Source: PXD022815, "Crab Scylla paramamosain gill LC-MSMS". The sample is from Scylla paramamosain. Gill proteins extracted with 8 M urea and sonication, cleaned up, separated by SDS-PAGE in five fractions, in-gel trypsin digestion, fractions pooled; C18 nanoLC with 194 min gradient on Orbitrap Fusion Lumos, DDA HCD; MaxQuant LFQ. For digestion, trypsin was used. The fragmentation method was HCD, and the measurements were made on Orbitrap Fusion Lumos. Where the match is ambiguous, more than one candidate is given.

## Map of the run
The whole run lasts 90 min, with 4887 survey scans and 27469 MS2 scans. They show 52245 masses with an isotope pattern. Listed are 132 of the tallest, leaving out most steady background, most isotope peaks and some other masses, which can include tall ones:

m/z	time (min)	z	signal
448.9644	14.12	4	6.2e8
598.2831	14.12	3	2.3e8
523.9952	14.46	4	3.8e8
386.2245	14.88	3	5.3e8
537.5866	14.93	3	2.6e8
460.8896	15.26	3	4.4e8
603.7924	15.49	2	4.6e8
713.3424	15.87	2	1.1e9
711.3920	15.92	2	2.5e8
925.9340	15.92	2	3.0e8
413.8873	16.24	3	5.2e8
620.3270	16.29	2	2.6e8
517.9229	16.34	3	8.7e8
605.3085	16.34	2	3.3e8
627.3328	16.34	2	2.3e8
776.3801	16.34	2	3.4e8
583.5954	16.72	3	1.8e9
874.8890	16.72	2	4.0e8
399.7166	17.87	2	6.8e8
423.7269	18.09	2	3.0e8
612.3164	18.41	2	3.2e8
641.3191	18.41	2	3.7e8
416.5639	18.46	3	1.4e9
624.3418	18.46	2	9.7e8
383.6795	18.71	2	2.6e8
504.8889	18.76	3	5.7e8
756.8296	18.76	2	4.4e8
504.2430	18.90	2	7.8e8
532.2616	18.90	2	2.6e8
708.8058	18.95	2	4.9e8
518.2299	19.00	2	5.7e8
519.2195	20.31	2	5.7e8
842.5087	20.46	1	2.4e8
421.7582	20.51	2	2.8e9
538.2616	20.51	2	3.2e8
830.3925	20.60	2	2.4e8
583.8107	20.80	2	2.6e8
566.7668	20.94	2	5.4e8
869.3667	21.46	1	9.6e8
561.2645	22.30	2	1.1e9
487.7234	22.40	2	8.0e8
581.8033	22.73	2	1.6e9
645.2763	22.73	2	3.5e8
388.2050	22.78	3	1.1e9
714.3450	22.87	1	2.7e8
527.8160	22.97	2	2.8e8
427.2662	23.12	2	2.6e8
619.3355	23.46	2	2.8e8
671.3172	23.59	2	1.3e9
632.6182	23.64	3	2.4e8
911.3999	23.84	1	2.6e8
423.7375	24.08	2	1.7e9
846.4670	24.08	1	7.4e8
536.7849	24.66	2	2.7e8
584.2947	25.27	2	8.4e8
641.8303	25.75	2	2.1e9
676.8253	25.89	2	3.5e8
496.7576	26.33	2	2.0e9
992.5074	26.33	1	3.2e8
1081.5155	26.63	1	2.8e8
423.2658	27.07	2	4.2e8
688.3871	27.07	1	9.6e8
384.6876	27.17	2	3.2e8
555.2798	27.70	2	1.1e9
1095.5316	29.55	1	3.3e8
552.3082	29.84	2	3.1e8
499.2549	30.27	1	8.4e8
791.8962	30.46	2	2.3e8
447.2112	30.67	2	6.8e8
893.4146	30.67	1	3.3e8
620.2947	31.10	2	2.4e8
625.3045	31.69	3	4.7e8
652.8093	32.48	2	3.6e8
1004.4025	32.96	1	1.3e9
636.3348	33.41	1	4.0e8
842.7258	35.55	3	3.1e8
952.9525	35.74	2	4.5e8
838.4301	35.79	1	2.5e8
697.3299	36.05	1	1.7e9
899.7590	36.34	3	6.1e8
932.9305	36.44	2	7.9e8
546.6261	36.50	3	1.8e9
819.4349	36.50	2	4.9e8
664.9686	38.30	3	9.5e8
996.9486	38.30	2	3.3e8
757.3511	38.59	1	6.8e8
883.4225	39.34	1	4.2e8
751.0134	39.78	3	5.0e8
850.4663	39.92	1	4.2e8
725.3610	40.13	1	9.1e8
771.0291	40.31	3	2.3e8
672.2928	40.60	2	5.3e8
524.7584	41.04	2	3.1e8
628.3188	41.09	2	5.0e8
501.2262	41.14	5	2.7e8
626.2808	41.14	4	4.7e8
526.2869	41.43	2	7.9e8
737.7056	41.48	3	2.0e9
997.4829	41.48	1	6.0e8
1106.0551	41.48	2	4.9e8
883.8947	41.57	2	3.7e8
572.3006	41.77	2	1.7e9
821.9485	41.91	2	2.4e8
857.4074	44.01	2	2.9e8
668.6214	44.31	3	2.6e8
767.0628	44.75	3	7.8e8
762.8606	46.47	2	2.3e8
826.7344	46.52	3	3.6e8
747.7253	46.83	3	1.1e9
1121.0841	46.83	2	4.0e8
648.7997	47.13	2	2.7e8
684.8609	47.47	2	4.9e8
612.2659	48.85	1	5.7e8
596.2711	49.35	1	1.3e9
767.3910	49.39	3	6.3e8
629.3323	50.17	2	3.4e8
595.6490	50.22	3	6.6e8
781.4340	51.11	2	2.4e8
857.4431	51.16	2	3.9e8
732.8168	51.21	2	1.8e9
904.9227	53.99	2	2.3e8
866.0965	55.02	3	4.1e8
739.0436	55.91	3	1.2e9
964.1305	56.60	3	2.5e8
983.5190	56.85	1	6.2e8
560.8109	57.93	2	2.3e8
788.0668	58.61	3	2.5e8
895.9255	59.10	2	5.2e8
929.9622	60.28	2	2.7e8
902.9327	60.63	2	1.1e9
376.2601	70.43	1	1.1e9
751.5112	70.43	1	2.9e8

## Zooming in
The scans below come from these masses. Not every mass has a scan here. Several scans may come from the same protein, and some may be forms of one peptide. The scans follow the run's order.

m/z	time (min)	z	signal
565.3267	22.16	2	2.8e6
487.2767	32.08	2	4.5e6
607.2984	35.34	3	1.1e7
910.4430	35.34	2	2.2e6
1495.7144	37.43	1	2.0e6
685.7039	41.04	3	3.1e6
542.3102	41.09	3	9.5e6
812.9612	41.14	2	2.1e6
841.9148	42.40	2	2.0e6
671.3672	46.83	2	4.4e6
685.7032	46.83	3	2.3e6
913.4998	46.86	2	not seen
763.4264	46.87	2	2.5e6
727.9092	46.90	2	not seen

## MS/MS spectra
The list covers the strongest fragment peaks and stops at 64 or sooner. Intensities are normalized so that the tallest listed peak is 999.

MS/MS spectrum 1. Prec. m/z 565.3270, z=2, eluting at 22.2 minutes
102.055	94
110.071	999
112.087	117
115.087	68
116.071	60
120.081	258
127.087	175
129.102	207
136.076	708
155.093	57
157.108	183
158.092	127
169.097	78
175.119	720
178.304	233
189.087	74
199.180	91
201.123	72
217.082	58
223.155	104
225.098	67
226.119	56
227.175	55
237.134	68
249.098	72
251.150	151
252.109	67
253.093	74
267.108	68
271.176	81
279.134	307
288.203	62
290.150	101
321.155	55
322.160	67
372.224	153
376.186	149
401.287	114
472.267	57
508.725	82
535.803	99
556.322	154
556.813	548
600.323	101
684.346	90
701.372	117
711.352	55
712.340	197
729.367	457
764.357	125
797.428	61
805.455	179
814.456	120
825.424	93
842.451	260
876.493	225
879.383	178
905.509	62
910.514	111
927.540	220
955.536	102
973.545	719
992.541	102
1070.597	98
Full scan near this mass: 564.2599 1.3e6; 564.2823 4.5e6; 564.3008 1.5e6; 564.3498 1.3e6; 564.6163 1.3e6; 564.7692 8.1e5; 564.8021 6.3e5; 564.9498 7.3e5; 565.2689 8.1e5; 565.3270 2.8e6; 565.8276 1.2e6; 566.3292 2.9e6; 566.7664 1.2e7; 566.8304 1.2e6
Marked peaks: y1 = 175.12, y2 = 288.20, y3 = 401.29, y6 = 805.46, y7 = 876.49, y8 = 973.55, b4 = 472.27, b5 = 600.32, b6 = 729.37, b7 = 842.45, b8 = 955.54, y1-H2O = 157.11, y1-NH3 = 158.09, y2-NH3 = 271.18, b2-NH3 = 237.13, b6-H2O = 711.35, b6-NH3 = 712.34, b7-NH3 = 825.42, a6 = 701.37, a7 = 814.46, a8 = 927.54, prec-H2O²⁺ = 556.32, prec-NH3²⁺ = 556.81, PA internal = 169.10, LI-CO internal = 199.18, LI internal = 227.18, immonium E = 102.06, immonium R-NH3 = 112.09, immonium F = 120.08
Peptide call: RPAFQELIR [almost certain]

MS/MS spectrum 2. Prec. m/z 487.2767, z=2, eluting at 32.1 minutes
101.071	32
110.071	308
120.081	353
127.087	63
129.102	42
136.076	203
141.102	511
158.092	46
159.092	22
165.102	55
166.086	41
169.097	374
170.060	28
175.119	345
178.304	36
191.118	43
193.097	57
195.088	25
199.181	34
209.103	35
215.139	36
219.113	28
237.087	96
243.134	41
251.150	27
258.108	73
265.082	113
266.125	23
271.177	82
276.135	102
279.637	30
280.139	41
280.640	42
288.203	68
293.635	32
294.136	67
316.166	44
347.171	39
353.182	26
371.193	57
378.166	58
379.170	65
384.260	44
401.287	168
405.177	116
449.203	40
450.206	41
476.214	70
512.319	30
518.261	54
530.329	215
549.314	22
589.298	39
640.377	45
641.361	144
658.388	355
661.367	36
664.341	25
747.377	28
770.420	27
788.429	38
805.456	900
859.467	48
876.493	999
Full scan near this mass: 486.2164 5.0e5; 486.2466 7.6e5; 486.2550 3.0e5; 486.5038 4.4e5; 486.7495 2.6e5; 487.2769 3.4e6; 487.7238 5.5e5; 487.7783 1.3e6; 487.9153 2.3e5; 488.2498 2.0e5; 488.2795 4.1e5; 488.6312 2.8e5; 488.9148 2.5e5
Against scan 1, the neutral mass is about 156.10 Da lighter. Recurring here: that scan's y1, y2, y3, y6 and y7. Shifted by that mass: that scan's b4 to 316.17 (b3 here).
Marked peaks: y1 = 175.12, y2 = 288.20, y3 = 401.29, y4 = 530.33, y5 = 658.39, y6 = 805.46, y7 = 876.49, b2 = 169.10, b3 = 316.17, y1-NH3 = 158.09, y2-NH3 = 271.18, y3-NH3 = 384.26, y4-H2O = 512.32, y5-H2O = 640.38, y5-NH3 = 641.36, y6-NH3 = 788.43, y7-NH3 = 859.47, a2 = 141.10, AF-CO internal = 191.12, EL-CO internal = 215.14, AF internal = 219.11, EL internal = 243.13, QE internal = 258.11, FQ internal = 276.14, AFQ internal = 347.17, QEL-H2O internal = 353.18, QEL internal = 371.19, FQE internal = 405.18, AFQE internal = 476.21, FQEL internal = 518.26, immonium Q = 101.07, immonium F = 120.08
Peptide call: PAFQELIR [almost certain]

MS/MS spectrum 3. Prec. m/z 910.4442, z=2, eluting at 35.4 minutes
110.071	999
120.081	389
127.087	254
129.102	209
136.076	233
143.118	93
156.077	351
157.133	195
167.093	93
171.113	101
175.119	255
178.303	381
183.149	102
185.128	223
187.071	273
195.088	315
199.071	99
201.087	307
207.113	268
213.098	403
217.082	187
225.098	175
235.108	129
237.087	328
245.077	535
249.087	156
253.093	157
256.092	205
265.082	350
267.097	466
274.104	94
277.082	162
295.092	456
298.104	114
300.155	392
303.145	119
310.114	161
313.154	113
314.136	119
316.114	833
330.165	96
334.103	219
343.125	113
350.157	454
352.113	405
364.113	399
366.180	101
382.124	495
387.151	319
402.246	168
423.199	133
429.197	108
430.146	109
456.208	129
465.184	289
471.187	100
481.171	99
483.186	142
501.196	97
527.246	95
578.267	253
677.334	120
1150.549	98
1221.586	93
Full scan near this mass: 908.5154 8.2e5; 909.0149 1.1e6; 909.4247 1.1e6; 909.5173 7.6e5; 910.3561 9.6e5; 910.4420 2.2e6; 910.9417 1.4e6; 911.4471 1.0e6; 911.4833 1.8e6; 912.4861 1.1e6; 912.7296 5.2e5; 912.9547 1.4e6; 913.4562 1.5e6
Marked peaks: y1 = 156.08, y2 = 213.10, y3 = 350.16, y4 = 465.18, y5 = 578.27, y6 = 677.33, y11 = 1150.55, y12 = 1221.59, b2 = 185.13, b3 = 300.16, b4 = 429.20, y2-H2O = 195.09, a2 = 157.13, GSE-H2O internal = 256.09, GSE internal = 274.10, ADE-H2O internal = 298.10, DHG internal = 310.11, ADE internal = 316.11, SEL internal = 330.17, LDH internal = 366.18, ADEA internal = 387.15, LDHG internal = 423.20, immonium H = 110.07
Peptide call: LADEAVASGSELVLDHGH [almost certain]

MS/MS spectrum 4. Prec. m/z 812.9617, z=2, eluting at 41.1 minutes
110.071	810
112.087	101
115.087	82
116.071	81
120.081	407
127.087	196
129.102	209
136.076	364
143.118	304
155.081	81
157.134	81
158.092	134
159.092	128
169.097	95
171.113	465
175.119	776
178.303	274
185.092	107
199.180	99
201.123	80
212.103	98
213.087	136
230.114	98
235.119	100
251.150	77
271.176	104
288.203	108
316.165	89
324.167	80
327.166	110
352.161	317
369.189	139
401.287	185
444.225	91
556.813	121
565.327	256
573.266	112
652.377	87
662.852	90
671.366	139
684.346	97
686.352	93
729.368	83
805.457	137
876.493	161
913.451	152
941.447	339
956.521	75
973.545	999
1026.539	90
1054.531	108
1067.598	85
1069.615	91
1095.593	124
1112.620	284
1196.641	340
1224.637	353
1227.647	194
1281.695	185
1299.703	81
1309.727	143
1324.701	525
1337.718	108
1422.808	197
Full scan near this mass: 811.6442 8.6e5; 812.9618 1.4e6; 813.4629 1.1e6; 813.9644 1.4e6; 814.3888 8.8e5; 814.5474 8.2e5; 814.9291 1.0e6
Compared with scan 1, this peptide measures about 495.27 Da heavier. Recurring here: scan 1's y1, y2, y3, y6, y7 and y8. Moved by the same mass: that scan's b5 to 1095.59 (b10 here), b6 to 1224.64 (b11 here), b7 to 1337.72 (b12 here).
Marked peaks: y1 = 175.12, y2 = 288.20, y3 = 401.29, y6 = 805.46, y7 = 876.49, y8 = 973.55, y9²⁺ = 565.33, y11²⁺ = 671.37, b2 = 171.11, b6 = 652.38, b10 = 1095.59, b11 = 1224.64, b12 = 1337.72, y1-NH3 = 158.09, y2-NH3 = 271.18, y8-NH3 = 956.52, y9-NH3 = 1112.62, y9-NH3²⁺ = 556.81, y10-NH3 = 1227.65, y11-NH3 = 1324.70, y11-NH3²⁺ = 662.85, a2 = 143.12, a10 = 1067.60, a11 = 1196.64, a12 = 1309.73, PA internal = 169.10, PD-CO internal = 185.09, PD internal = 213.09, PAF internal = 316.17, PDR internal = 369.19, PAFQ internal = 444.23, PAFQE internal = 573.27, PDRPAF internal = 684.35, PAFQEL internal = 686.35, immonium R-NH3 = 112.09, immonium F = 120.08
Peptide call: VAIPDRPAFQELIR [almost certain]

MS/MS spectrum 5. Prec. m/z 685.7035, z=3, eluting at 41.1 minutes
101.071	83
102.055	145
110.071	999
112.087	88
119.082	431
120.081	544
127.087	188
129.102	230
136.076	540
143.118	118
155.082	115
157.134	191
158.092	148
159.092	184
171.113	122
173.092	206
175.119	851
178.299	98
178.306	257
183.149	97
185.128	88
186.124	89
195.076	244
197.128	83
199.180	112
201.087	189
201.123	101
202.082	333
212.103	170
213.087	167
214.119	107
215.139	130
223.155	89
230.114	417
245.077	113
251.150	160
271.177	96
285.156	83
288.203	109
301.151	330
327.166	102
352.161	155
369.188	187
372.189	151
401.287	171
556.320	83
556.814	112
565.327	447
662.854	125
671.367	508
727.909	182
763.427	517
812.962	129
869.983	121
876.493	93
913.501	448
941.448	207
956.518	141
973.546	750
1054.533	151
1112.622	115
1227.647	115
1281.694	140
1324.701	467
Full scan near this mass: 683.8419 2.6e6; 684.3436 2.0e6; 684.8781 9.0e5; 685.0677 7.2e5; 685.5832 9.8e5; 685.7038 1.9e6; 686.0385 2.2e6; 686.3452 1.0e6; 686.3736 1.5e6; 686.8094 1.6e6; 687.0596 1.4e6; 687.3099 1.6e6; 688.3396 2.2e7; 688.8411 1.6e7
Compared with scan 4, the neutral mass is about 430.18 Da heavier. Shared peaks include scan 4's y1, y2, y3, y7, y8, y9²⁺ and y11²⁺.
Marked peaks: y1 = 175.12, y2 = 288.20, y3 = 401.29, y7 = 876.49, y8 = 973.55, y9²⁺ = 565.33, y11²⁺ = 671.37, y12²⁺ = 727.91, y13²⁺ = 763.43, y14²⁺ = 812.96, y15²⁺ = 869.98, y16²⁺ = 913.50, b2 = 230.11, y1-NH3 = 158.09, y2-NH3 = 271.18, y8-NH3 = 956.52, y9-NH3 = 1112.62, y9-H2O²⁺ = 556.32, y9-NH3²⁺ = 556.81, y10-NH3 = 1227.65, y11-NH3 = 1324.70, y11-NH3²⁺ = 662.85, b2-H2O = 212.10, b2-NH3 = 213.09, VA-CO internal = 143.12, AI-CO internal = 157.13, VA internal = 171.11, AI internal = 185.13, NV-CO internal = 186.12, SN internal = 202.08, NV internal = 214.12, NVA internal = 285.16, SNV internal = 301.15, PDR internal = 369.19, SNVA internal = 372.19, immonium Q = 101.07, immonium E = 102.06, immonium R-NH3 = 112.09, immonium F = 120.08
Peptide call: TQSNVAIPDRPAFQELIR [almost certain]

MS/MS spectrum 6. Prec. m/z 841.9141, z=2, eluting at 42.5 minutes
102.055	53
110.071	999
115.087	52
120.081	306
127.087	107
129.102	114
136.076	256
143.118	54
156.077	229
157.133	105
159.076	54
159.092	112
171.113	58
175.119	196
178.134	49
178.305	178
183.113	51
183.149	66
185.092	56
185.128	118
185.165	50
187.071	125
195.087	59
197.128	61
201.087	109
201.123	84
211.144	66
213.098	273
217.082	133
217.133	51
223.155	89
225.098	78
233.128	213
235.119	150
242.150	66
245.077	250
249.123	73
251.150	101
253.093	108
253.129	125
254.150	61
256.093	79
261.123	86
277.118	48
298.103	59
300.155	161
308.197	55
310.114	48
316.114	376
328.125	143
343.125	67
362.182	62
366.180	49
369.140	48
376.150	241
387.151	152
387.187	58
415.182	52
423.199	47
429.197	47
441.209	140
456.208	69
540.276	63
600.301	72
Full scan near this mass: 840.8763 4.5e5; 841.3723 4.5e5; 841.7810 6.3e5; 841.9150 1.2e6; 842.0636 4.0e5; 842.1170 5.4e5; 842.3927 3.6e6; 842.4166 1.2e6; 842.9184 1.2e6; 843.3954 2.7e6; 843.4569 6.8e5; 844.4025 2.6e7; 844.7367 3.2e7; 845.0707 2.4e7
Relative to scan 3, the neutral mass is about 137.06 Da lighter. Shared peaks include that scan's b2, b3 and b4. Shifted by that mass: that scan's y3 to 213.10 (y2 here), y4 to 328.13 (y3 here), y5 to 441.21 (y4 here), y6 to 540.28 (y5 here).
Marked peaks: y2 = 213.10, y3 = 328.13, y4 = 441.21, y5 = 540.28, b2 = 185.13, b3 = 300.16, b4 = 429.20, y2-H2O = 195.09, y3-H2O = 310.11, y4-H2O = 423.20, a2 = 157.13, AVA internal = 242.15, ADE-H2O internal = 298.10, ADE internal = 316.11, LDH internal = 366.18, ADEA internal = 387.15, GSEL internal = 387.19, DEAV internal = 415.18, immonium E = 102.06, immonium H = 110.07
Peptide call: LADEAVASGSELVLDHG [highly likely]

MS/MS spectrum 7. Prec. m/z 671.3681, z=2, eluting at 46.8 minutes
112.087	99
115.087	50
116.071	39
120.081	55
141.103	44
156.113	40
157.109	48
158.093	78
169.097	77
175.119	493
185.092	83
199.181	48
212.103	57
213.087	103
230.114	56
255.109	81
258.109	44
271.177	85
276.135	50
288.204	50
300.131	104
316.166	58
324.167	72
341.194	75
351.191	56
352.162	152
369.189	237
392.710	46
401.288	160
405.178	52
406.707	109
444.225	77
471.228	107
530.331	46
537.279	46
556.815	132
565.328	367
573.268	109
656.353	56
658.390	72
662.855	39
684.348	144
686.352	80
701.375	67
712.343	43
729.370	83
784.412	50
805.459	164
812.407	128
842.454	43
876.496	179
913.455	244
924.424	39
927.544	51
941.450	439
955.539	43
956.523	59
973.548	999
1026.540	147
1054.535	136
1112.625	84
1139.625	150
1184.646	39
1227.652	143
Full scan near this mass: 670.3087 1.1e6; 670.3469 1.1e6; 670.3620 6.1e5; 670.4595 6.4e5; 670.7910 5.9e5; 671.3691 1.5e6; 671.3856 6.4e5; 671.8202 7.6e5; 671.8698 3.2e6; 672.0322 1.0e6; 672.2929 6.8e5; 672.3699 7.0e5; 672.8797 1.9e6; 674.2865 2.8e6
Compared with scan 1, the neutral mass is about 212.08 Da heavier. Shared peaks include scan 1's y1, y2, y3, y6, y7 and y8. Moved by the same mass: scan 1's b4 to 684.35 (b6 here), b5 to 812.41 (b7 here), b6 to 941.45 (b8 here), b7 to 1054.54 (b9 here).
Marked peaks: y1 = 175.12, y2 = 288.20, y3 = 401.29, y4 = 530.33, y5 = 658.39, y6 = 805.46, y7 = 876.50, y8 = 973.55, y9²⁺ = 565.33, b2 = 213.09, b3 = 369.19, b5 = 537.28, b6 = 684.35, b7 = 812.41, b7²⁺ = 406.71, b8 = 941.45, b8²⁺ = 471.23, b9 = 1054.54, y1-H2O = 157.11, y1-NH3 = 158.09, y2-NH3 = 271.18, y8-H2O = 955.54, y8-NH3 = 956.52, y9-NH3 = 1112.63, y9-NH3²⁺ = 556.82, y10-NH3 = 1227.65, b3-NH3 = 352.16, b8-NH3 = 924.42, a2 = 185.09, a3 = 341.19, a6 = 656.35, a7 = 784.41, a8 = 913.46, a9 = 1026.54, prec-NH3²⁺ = 662.86, PA-CO internal = 141.10, PA internal = 169.10, QE-CO internal = 230.11, QE internal = 258.11, FQ internal = 276.14, PAF internal = 316.17, FQE internal = 405.18, PAFQ internal = 444.23, PAFQE internal = 573.27, PAFQEL internal = 686.35, immonium R-NH3 = 112.09, immonium F = 120.08
Peptide call: PDRPAFQELIR [almost certain]

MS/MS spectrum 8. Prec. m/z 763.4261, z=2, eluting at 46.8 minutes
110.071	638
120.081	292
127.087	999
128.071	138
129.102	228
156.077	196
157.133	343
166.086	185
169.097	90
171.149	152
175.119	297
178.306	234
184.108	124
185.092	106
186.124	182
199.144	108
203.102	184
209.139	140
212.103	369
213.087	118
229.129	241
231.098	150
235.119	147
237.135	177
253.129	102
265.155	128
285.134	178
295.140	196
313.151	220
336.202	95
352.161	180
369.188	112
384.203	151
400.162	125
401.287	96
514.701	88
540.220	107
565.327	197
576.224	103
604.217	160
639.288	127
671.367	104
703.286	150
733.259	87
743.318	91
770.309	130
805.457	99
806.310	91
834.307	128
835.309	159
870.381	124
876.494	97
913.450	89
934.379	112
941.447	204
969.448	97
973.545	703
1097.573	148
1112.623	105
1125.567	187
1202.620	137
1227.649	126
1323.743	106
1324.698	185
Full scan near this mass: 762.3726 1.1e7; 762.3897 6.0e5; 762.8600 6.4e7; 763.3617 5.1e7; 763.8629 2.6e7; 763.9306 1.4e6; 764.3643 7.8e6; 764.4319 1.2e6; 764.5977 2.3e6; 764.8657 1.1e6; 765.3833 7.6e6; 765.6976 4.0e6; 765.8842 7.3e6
Relative to scan 4, the neutral mass is about 99.07 Da lighter. The peaks in common include scan 4's y1, y3, y6, y7, y8, y9²⁺ and y11²⁺. Shifted by that mass: scan 4's b11 to 1125.57 (b10 here).
Marked peaks: y1 = 175.12, y3 = 401.29, y6 = 805.46, y7 = 876.49, y8 = 973.55, y9²⁺ = 565.33, y11²⁺ = 671.37, b10 = 1125.57, y9-NH3 = 1112.62, y10-NH3 = 1227.65, y11-NH3 = 1324.70, a2 = 157.13, a10 = 1097.57, PDR internal = 369.19, immonium F = 120.08
Peptide call: AIPDRPAFQELIR [almost certain]

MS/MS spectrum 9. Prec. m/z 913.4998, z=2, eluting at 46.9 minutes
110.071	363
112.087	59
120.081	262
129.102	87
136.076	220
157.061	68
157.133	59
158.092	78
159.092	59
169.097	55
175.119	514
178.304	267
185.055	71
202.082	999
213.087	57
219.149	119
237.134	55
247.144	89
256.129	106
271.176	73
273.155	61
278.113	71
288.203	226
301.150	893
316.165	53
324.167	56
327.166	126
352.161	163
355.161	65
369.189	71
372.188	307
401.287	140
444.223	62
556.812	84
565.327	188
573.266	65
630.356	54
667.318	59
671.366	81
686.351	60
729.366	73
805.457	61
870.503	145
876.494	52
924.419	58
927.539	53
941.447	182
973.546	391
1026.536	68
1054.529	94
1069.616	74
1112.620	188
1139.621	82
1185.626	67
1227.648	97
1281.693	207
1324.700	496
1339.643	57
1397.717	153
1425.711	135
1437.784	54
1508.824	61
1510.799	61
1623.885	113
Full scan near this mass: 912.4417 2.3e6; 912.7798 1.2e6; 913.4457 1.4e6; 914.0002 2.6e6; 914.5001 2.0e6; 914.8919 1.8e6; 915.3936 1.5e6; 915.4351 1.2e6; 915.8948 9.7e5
Compared with scan 4, this peptide measures about 201.08 Da heavier. Shared peaks include scan 4's y1, y2, y3, y6, y7, y8, y9²⁺ and y11²⁺. Shifted by that mass: that scan's b2 to 372.19 (b4 here), b11 to 1425.71 (b13 here).
Marked peaks: y1 = 175.12, y2 = 288.20, y3 = 401.29, y6 = 805.46, y7 = 876.49, y8 = 973.55, y9²⁺ = 565.33, y11²⁺ = 671.37, b2 = 202.08, b3 = 301.15, b4 = 372.19, b13 = 1425.71, y1-NH3 = 158.09, y2-NH3 = 271.18, y9-NH3 = 1112.62, y9-NH3²⁺ = 556.81, y10-NH3 = 1227.65, y11-NH3 = 1324.70, y12-NH3 = 1437.78, y13-NH3 = 1508.82, b2-NH3 = 185.06, b4-NH3 = 355.16, a3 = 273.16, a13 = 1397.72, PA internal = 169.10, PD internal = 213.09, PAF internal = 316.17, PDR internal = 369.19, PAFQ internal = 444.22, PAFQE internal = 573.27, PAFQEL internal = 686.35, immonium R-NH3 = 112.09, immonium F = 120.08
Peptide call: SNVAIPDRPAFQELIR [almost certain]

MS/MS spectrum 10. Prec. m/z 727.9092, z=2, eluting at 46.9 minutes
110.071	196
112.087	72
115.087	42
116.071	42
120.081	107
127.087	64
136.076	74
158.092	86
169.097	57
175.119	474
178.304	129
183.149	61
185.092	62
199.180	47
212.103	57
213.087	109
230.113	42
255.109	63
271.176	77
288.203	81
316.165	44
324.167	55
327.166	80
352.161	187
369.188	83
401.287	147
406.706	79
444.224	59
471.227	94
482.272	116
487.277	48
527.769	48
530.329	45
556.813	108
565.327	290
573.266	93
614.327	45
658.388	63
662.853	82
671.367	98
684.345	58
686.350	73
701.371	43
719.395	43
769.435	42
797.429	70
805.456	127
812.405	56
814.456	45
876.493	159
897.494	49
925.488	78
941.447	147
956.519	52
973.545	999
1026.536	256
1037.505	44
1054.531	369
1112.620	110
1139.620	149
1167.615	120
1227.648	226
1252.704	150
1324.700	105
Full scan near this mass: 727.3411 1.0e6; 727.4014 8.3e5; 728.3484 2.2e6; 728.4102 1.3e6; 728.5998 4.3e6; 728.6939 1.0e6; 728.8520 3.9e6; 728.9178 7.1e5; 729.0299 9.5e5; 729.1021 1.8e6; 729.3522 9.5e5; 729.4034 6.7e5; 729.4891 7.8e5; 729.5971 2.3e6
Relative to scan 8, this peptide measures about 71.03 Da lighter. Recurring here: that scan's y1, y3, y6, y7, y8, y9²⁺ and y11²⁺. Moved by the same mass: that scan's b10 to 1054.53 (b9 here).
Marked peaks: y1 = 175.12, y2 = 288.20, y3 = 401.29, y4 = 530.33, y5 = 658.39, y6 = 805.46, y7 = 876.49, y8 = 973.55, y8²⁺ = 487.28, y9²⁺ = 565.33, y11²⁺ = 671.37, b4 = 482.27, b7 = 797.43, b8 = 925.49, b9 = 1054.53, b9²⁺ = 527.77, b10 = 1167.62, y1-NH3 = 158.09, y2-NH3 = 271.18, y8-NH3 = 956.52, y9-NH3 = 1112.62, y9-NH3²⁺ = 556.81, y10-NH3 = 1227.65, y10-NH3²⁺ = 614.33, y11-NH3 = 1324.70, y11-NH3²⁺ = 662.85, b9-NH3 = 1037.51, a2 = 183.15, a7 = 769.44, a8 = 897.49, a9 = 1026.54, a10 = 1139.62, prec-NH3²⁺ = 719.40, PA internal = 169.10, PD-CO internal = 185.09, PD internal = 213.09, PAF internal = 316.17, PDR internal = 369.19, PAFQ internal = 444.22, PAFQE internal = 573.27, PDRPAF internal = 684.35, PAFQEL internal = 686.35, immonium R-NH3 = 112.09, immonium F = 120.08
Peptide call: IPDRPAFQELIR [almost certain]

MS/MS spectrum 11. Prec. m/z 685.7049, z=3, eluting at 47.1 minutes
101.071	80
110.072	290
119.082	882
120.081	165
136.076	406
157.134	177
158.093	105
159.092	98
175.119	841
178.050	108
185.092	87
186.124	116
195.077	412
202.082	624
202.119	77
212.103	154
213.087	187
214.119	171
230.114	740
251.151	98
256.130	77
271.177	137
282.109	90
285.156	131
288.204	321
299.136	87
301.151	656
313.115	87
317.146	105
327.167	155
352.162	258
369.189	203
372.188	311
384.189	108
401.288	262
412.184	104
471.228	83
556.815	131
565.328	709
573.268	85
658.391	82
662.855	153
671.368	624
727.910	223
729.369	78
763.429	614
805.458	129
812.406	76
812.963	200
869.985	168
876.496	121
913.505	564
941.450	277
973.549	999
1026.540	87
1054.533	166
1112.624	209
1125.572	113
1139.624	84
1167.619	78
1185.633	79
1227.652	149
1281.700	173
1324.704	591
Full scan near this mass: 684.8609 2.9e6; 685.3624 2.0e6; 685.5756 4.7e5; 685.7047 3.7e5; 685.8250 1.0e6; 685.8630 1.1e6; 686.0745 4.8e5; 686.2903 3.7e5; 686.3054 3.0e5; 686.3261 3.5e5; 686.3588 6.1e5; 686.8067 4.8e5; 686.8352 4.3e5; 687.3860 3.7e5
Same precursor as scan 5, but 6 min later. The peaks in common include scan 5's y8, y9²⁺, y11²⁺, y12²⁺, y13²⁺, y14²⁺, y15²⁺ and y16²⁺.
Marked peaks: y1 = 175.12, y2 = 288.20, y3 = 401.29, y5 = 658.39, y6 = 805.46, y7 = 876.50, y8 = 973.55, y9²⁺ = 565.33, y11²⁺ = 671.37, y12²⁺ = 727.91, y13²⁺ = 763.43, y14²⁺ = 812.96, y15²⁺ = 869.99, y16²⁺ = 913.51, b2 = 230.11, b3 = 317.15, y1-NH3 = 158.09, y2-NH3 = 271.18, y9-NH3 = 1112.62, y9-NH3²⁺ = 556.82, y10-NH3 = 1227.65, y11-NH3 = 1324.70, y11-NH3²⁺ = 662.86, b2-H2O = 212.10, b2-NH3 = 213.09, b3-H2O = 299.14, a2 = 202.12, NV-CO internal = 186.12, SN internal = 202.08, NV internal = 214.12, NVA internal = 285.16, SNV internal = 301.15, PDR internal = 369.19, SNVA internal = 372.19, PAFQE internal = 573.27, immonium Q = 101.07, immonium F = 120.08
Peptide call: TQSNVAIPDRPAFQELIR [almost certain]

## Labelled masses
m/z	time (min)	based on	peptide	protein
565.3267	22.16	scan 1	RPAFQELIR	Tyrosinase copper-binding domain-containing protein (A0AAW0UDF1)
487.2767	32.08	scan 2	PAFQELIR	Tyrosinase copper-binding domain-containing protein (A0AAW0UDF1)
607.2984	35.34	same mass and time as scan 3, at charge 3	LADEAVASGSELVLDHGH	Tyrosinase copper-binding domain-containing protein (A0AAW0UDF1)
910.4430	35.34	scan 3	LADEAVASGSELVLDHGH	Tyrosinase copper-binding domain-containing protein (A0AAW0UDF1)
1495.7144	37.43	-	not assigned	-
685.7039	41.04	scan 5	TQSNVAIPDRPAFQELIR	Tyrosinase copper-binding domain-containing protein (A0AAW0UDF1)
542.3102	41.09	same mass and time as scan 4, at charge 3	VAIPDRPAFQELIR	Tyrosinase copper-binding domain-containing protein (A0AAW0UDF1)
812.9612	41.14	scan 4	VAIPDRPAFQELIR	Tyrosinase copper-binding domain-containing protein (A0AAW0UDF1)
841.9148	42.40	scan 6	LADEAVASGSELVLDHG	Tyrosinase copper-binding domain-containing protein (A0AAW0UDF1)
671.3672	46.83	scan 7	PDRPAFQELIR	Tyrosinase copper-binding domain-containing protein (A0AAW0UDF1)
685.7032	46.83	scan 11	TQSNVAIPDRPAFQELIR	Tyrosinase copper-binding domain-containing protein (A0AAW0UDF1)
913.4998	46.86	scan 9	SNVAIPDRPAFQELIR	Tyrosinase copper-binding domain-containing protein (A0AAW0UDF1)
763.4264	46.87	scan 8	AIPDRPAFQELIR	Tyrosinase copper-binding domain-containing protein (A0AAW0UDF1)
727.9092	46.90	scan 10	IPDRPAFQELIR	Tyrosinase copper-binding domain-containing protein (A0AAW0UDF1)

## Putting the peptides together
- Scans 1, 2, 3, 4, 5, 6, 7, 8, 9, 10 and 11: 10 peptides of Tyrosinase copper-binding domain-containing protein (O3P69_004988, A0AAW0UDF1). These scans cover residues 534-569 of its 834 residues.